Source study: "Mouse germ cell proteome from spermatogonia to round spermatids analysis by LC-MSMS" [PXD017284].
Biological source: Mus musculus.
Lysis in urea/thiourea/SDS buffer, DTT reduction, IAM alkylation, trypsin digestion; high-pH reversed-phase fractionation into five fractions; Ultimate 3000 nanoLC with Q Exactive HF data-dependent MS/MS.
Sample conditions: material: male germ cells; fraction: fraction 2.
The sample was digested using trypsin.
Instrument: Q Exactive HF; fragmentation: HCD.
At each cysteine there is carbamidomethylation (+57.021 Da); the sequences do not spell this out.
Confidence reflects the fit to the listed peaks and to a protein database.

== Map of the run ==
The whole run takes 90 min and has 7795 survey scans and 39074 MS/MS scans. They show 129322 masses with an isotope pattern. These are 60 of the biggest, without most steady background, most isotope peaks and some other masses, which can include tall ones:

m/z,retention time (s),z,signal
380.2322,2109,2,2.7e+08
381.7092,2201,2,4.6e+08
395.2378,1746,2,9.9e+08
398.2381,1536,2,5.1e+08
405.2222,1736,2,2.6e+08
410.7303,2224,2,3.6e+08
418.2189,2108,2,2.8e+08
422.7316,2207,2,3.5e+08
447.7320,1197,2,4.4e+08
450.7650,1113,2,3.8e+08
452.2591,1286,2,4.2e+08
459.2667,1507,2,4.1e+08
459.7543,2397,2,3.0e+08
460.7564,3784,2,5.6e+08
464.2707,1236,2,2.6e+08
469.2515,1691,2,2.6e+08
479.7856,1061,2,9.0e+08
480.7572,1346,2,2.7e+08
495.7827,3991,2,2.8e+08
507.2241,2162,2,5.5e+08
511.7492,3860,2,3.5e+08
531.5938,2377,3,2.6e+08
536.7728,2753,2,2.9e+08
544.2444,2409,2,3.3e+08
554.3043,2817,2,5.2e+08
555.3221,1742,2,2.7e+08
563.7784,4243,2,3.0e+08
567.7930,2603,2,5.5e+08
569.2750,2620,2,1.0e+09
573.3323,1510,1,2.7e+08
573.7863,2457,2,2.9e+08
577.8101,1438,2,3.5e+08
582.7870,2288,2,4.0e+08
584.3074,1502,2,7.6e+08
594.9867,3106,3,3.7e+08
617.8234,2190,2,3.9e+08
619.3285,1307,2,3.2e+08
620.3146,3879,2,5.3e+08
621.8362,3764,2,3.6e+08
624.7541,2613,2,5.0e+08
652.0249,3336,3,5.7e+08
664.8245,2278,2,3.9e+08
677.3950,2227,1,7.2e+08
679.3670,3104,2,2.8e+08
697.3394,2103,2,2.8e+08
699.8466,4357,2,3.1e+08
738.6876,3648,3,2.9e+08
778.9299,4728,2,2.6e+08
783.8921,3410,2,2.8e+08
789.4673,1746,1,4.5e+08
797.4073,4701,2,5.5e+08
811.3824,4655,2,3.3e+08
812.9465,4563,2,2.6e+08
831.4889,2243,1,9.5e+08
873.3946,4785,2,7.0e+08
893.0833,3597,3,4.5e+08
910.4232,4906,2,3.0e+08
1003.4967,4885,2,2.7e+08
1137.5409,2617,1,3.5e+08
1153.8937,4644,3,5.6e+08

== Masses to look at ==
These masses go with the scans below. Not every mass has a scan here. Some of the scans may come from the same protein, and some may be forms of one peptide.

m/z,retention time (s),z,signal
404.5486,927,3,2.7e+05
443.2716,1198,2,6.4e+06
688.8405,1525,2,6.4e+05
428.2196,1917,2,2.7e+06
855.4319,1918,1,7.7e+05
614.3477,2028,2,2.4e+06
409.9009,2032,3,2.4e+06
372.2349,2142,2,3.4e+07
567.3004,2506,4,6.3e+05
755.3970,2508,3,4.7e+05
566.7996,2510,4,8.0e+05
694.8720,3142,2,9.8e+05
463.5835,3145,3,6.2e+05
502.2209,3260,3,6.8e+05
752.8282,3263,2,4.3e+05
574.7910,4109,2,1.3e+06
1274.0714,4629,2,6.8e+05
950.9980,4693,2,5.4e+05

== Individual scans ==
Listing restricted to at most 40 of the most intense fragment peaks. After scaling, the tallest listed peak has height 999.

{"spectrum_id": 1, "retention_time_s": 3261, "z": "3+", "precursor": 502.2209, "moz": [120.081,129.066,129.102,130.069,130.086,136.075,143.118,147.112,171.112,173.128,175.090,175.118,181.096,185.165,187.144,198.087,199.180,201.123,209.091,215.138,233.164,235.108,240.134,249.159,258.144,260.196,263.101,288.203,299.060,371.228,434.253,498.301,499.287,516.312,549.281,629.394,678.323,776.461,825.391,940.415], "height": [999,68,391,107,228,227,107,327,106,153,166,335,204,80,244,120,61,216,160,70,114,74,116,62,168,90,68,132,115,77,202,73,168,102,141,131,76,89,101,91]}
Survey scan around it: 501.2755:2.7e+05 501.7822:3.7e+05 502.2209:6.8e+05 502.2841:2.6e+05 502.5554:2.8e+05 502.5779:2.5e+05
Fragment ions: 175.118 = y1+, 434.253 = y3+, 549.281 = y4+, 678.323 = y5+, 825.391 = y6+, 940.415 = y7+, 175.090 = a2+, 120.081 = imm F
Match: MAGSAFDFEN[+0.9840]MKR
Chance of being right: 0.98
Source protein: Rab GDP dissociation inhibitor alpha (Gdi1, P50396)

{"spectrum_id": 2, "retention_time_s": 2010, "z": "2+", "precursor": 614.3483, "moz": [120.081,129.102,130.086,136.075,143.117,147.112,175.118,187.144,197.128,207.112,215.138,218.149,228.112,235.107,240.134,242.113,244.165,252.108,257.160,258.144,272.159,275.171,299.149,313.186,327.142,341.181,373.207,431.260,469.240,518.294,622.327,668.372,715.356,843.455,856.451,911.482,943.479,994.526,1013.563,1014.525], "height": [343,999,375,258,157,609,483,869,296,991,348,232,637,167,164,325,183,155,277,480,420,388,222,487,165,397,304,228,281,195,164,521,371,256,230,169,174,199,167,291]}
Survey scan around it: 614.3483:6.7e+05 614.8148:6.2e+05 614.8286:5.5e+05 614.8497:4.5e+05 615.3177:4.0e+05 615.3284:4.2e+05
Fragment ions: 147.112 = y1+, 218.149 = y2+, 715.356 = y7+, 843.455 = y8+, 1013.563 = y10+, 215.138 = b2+, 272.159 = b3+, 911.482 = b9+, 129.102 = y1-H2O+, 130.086 = y1-NH3+, 197.128 = b2-H2O+, 187.144 = a2+, 244.165 = a3+
Match: TLGIKGPEDVAK
Chance of being right: 0.99
Source protein: Isoleucine--tRNA ligase, cytoplasmic (Iars1, Q8BU30)

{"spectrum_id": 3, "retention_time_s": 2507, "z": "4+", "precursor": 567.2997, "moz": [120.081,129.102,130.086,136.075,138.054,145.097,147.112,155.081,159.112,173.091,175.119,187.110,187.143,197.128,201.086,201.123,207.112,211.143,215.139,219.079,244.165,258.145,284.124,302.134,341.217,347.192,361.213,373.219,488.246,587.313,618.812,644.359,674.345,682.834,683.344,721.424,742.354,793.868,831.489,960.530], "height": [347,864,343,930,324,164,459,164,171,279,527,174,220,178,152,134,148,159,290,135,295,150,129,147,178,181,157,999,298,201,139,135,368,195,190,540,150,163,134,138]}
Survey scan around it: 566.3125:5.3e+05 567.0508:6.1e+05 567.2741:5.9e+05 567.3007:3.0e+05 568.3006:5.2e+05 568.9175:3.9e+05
Fragment ions: 175.119 = y1+, 373.219 = y3+, 187.110 = y3++, 488.246 = y4+, 587.313 = y5+, 674.345 = y6+, 618.812 = b10++, 215.139 = a2+, 284.124 = SVD-H2O internal, 302.134 = SVD internal
Match: LEKDKEELHNQLLSVDPTR via the M+2 peak
Chance of being right: 0.85
Source protein: Centrosomal protein of 83 kDa (Cep83, Q9D5R3)

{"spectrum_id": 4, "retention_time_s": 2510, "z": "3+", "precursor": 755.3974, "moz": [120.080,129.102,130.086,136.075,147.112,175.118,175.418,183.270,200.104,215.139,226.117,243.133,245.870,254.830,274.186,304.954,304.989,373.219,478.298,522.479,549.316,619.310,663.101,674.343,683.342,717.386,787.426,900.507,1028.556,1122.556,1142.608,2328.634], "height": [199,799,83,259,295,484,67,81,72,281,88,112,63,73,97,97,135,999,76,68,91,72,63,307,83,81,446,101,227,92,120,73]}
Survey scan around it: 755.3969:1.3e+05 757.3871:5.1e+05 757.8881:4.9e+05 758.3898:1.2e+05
Fragment ions: 175.118 = y1+, 373.219 = y3+, 674.343 = y6+, 787.426 = y7+, 900.507 = y8+, 1028.556 = y9+, 1142.608 = y10+, 243.133 = b2+, 215.139 = a2+
Match: LEKDKEELHNQLLSVDPTR
Chance of being right: 0.90
Source protein: Centrosomal protein of 83 kDa (Cep83, Q9D5R3)

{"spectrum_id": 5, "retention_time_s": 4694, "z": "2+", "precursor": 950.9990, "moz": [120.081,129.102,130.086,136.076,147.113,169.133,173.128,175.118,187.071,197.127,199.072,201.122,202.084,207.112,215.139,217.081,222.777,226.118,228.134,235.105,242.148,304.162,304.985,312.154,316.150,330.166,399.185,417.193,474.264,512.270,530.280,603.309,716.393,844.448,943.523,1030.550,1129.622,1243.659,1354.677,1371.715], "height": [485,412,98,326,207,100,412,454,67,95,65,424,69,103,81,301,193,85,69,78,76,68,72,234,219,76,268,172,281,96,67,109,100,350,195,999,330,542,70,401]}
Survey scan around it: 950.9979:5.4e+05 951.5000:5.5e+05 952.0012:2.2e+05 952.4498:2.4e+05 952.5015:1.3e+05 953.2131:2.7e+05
Fragment ions: 175.118 = y1+, 304.162 = y2+, 474.264 = y4+, 603.309 = y5+, 716.393 = y6+, 844.448 = y7+, 943.523 = y8+, 1030.550 = y9+, 1129.622 = y10+, 1243.659 = y11+, 1371.715 = y12+, 201.122 = b2+, 316.150 = b3+, 417.193 = b4+, 530.280 = b5+, 1354.677 = y12-NH3+, 399.185 = b4-H2O+, 512.270 = b5-H2O+, 173.128 = a2+, 187.071 = EG internal, 197.127 = TL-H2O internal, 199.072 = DT-H2O internal, 215.139 = TL internal, 217.081 = DT internal, 228.134 = VQ internal, 242.148 = LQ internal, 312.154 = LDT-H2O internal, 330.166 = LDT internal
Match: SLDTLQNVSVQLEGLER
Chance of being right: 0.99
Source protein: Protein Daple (Ccdc88c, Q6VGS5)

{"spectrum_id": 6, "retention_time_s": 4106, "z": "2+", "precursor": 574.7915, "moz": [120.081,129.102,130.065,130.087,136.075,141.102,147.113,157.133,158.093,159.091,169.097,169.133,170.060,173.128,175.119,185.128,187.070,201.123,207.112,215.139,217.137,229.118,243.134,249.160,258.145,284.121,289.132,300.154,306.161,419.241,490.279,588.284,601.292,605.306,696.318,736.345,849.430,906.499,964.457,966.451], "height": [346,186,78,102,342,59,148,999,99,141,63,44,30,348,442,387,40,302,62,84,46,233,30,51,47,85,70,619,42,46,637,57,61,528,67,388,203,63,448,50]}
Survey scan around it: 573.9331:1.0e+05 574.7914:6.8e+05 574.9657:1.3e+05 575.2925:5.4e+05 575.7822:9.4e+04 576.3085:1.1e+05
Fragment ions: 175.119 = y1+, 306.161 = y2+, 419.241 = y3+, 490.279 = y4+, 605.306 = y5+, 736.345 = y6+, 849.430 = y7+, 964.457 = y8+, 185.128 = b2+, 300.154 = b3+, 158.093 = y1-NH3+, 289.132 = y2-NH3+, 588.284 = y5-NH3+, 157.133 = a2+, 187.070 = N[+0.9840]A internal, 201.123 = ID-CO internal, 229.118 = ID internal
Match: AIDLMN[+0.9840]ALMR
Chance of being right: 0.99
Source protein: Spermatid perinuclear RNA-binding protein (Strbp, Q91WM1)

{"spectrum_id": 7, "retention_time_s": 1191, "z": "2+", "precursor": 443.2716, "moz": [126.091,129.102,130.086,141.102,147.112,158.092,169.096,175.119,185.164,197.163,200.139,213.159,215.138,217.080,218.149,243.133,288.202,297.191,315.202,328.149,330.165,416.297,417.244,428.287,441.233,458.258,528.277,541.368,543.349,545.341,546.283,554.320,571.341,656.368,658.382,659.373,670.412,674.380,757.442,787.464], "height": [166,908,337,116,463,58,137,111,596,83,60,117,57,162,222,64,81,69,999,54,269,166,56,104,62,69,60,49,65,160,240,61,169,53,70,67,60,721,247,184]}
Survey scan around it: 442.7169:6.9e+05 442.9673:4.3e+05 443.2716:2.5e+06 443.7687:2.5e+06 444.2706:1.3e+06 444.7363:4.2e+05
Fragment ions: 147.112 = y1+, 218.149 = y2+, 315.202 = y3+, 428.287 = y4+, 541.368 = y5+, 670.412 = y6+, 757.442 = y7+, 458.258 = b4+, 571.341 = b5+, 129.102 = y1-H2O+, 130.086 = y1-NH3+, 200.139 = y2-H2O+, 297.191 = y3-H2O+, 328.149 = b3-NH3+, 441.233 = b4-NH3+, 554.320 = b5-NH3+, 543.349 = a5+, 330.165 = SEL internal
Match: KSELLPAK
Chance of being right: 0.99
Source protein: Proteasome inhibitor PI31 subunit (Psmf1, Q8BHL8)

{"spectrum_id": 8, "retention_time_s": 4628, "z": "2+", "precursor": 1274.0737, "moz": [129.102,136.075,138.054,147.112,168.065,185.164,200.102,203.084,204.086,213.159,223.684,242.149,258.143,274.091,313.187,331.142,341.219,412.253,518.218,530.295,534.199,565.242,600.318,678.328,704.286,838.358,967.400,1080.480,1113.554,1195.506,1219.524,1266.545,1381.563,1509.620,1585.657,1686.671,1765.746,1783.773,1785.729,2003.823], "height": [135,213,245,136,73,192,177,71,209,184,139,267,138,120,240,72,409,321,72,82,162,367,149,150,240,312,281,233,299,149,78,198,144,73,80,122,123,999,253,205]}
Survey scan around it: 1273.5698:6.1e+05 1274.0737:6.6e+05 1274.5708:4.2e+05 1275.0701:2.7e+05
Fragment ions: 147.112 = y1+, 565.242 = y5+, 678.328 = y6+, 838.358 = y7+, 967.400 = y8+, 1080.480 = y9+, 1195.506 = y10+, 1266.545 = y11+, 1381.563 = y12+, 1585.657 = y14+, 1783.773 = y16+, 2003.823 = y18+, 213.159 = b2+, 341.219 = b3+, 412.253 = b4+, 600.318 = b6+, 129.102 = y1-H2O+, 258.143 = y2-H2O+, 1765.746 = y16-H2O+, 185.164 = a2+, 200.102 = QA internal, 203.084 = AM internal, 242.149 = LQ internal, 313.187 = LQA internal, 331.142 = QAM internal, 518.218 = PTGFD internal, 136.075 = imm Y
Match: VLQAMGYPTGFDADIECISSDEK via the M+1 peak
Chance of being right: 0.99
Source protein: Spermatid perinuclear RNA-binding protein (Strbp, Q91WM1)

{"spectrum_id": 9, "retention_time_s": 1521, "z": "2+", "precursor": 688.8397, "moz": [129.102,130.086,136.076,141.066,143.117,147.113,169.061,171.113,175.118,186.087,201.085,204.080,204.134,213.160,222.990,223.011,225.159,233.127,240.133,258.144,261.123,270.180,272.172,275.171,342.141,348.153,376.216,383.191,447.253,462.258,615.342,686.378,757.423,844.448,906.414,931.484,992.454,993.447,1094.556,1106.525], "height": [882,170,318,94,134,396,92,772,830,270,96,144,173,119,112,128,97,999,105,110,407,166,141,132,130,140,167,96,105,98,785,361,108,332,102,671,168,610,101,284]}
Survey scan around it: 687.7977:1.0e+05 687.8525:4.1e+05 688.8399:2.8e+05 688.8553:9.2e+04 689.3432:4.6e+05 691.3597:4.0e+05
Fragment ions: 147.113 = y1+, 204.134 = y2+, 275.171 = y3+, 376.216 = y4+, 447.253 = y5+, 615.342 = y7+, 686.378 = y8+, 757.423 = y9+, 844.448 = y10+, 931.484 = y11+, 1094.556 = y12+, 186.087 = b2+, 129.102 = y1-H2O+, 130.086 = y1-NH3+, 258.144 = y3-NH3+, 169.061 = b2-NH3+, 240.133 = AAP internal, 348.153 = PYS internal, 136.076 = imm Y
Match: ANPYSSAAPAATAGK
Chance of being right: 0.99
Source protein: MORC family CW-type zinc finger protein 4 (Morc4, Q8BMD7)

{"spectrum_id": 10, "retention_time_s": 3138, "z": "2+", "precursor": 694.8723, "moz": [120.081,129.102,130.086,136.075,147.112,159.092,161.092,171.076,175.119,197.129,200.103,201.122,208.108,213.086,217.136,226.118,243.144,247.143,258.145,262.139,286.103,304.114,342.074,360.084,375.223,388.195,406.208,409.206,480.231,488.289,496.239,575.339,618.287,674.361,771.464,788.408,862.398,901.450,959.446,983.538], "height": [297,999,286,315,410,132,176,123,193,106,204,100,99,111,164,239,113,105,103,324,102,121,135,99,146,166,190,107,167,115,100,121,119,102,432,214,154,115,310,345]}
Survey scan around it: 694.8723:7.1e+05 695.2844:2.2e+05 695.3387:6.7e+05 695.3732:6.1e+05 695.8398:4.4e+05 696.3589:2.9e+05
Fragment ions: 147.112 = y1+, 262.139 = y2+, 375.223 = y3+, 575.339 = y5+, 771.464 = y7+, 983.538 = y9+, 243.144 = b2+, 406.208 = b3+, 618.287 = b5+, 129.102 = y1-H2O+, 130.086 = y1-NH3+, 226.118 = b2-NH3+, 388.195 = b3-H2O+, 197.129 = PV internal, 201.122 = SI internal, 213.086 = PD internal, 409.206 = PDPV internal, 496.239 = PDPVS internal, 136.075 = imm Y
Match: KNYPDPVSIIDK
Chance of being right: 0.99
Source protein: Isoleucine--tRNA ligase, cytoplasmic (Iars1, Q8BU30)

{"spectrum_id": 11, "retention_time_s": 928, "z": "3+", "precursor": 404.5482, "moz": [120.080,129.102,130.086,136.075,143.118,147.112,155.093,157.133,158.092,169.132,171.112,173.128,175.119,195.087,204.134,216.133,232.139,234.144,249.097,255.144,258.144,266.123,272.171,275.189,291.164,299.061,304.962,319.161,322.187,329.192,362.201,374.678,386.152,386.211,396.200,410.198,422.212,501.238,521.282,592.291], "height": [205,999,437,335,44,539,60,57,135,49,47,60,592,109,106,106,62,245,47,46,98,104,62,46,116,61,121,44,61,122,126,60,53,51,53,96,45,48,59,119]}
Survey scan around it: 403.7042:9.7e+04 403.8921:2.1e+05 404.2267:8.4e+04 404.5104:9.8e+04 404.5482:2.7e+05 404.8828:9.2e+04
Fragment ions: 147.112 = y1+, 234.144 = y2+, 291.164 = y3+, 362.201 = y4+, 592.291 = y6+, 322.187 = b3+, 521.282 = b5+, 129.102 = y1-H2O+, 130.086 = y1-NH3+, 216.133 = y2-H2O+, 157.133 = a2+
Match: ALHQAVTEAGSK
Chance of being right: 0.99
Source protein: Protein Daple (Ccdc88c, Q6VGS5)

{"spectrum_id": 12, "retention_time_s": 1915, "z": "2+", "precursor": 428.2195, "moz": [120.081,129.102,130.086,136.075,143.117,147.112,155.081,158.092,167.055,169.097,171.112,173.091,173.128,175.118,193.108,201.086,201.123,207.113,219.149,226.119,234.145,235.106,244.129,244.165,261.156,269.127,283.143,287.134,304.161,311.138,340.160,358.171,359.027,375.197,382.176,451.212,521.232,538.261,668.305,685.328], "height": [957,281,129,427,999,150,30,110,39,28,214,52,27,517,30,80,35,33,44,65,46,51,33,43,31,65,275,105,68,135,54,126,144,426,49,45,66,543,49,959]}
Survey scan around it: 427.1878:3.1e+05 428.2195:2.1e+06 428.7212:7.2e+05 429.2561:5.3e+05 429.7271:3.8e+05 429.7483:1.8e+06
Fragment ions: 175.118 = y1+, 304.161 = y2+, 375.197 = y3+, 538.261 = y4+, 685.328 = y5+, 171.112 = b2+, 158.092 = y1-NH3+, 287.134 = y2-NH3+, 358.171 = y3-NH3+, 521.232 = y4-NH3+, 668.305 = y5-NH3+, 143.117 = a2+, 173.091 = AE-CO internal, 201.086 = AE internal, 207.113 = YA-CO internal, 235.106 = YA internal, 283.143 = FY-CO internal, 311.138 = FY internal, 382.176 = FYA internal, 120.081 = imm F, 136.075 = imm Y
Match: AVFYAER
Chance of being right: 0.99
Source protein: Neurobeachin (Nbea, Q9EPN1)

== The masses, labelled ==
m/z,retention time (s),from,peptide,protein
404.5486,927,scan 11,ALHQAVTEAGSK,Ccdc88c
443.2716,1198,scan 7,KSELLPAK,Psmf1
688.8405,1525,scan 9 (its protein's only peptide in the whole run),ANPYSSAAPAATAGK,Morc4 (rests on one peptide)
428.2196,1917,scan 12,AVFYAER,Nbea
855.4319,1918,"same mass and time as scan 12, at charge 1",AVFYAER,Nbea
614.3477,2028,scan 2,TLGIKGPEDVAK,Iars1
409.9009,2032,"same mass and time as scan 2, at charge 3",TLGIKGPEDVAK,Iars1
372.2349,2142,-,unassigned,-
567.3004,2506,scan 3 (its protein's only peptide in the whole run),LEKDKEELHNQLLSVDPTR via the M+2 peak,Cep83 (rests on one peptide)
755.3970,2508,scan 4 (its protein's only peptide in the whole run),LEKDKEELHNQLLSVDPTR,Cep83 (rests on one peptide)
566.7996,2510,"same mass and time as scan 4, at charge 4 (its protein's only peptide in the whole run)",LEKDKEELHNQLLSVDPTR,Cep83 (rests on one peptide)
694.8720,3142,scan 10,KNYPDPVSIIDK,Iars1
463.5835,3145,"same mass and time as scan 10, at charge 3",KNYPDPVSIIDK,Iars1
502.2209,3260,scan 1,MAGSAFDFEN[+0.9840]MKR,Gdi1
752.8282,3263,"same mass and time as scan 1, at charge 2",MAGSAFDFEN[+0.9840]MKR,Gdi1
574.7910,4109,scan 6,AIDLMN[+0.9840]ALMR,Strbp
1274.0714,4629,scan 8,VLQAMGYPTGFDADIECISSDEK via the M+1 peak,Strbp
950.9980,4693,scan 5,SLDTLQNVSVQLEGLER,Ccdc88c

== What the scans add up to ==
- Scans 2 and 10: 2 peptides of Isoleucine--tRNA ligase, cytoplasmic (Iars1, Q8BU30). These scans cover residues 99-110 and 606-617 of its 1262 residues.
- Scans 5 and 11: 2 peptides of Protein Daple (Ccdc88c, Q6VGS5). These scans cover residues 591-602 and 678-694 of its 2009 residues.
- Scans 6 and 8: 2 peptides of Spermatid perinuclear RNA-binding protein (Strbp, Q91WM1). These scans cover residues 385-394 and 447-469 of its 672 residues.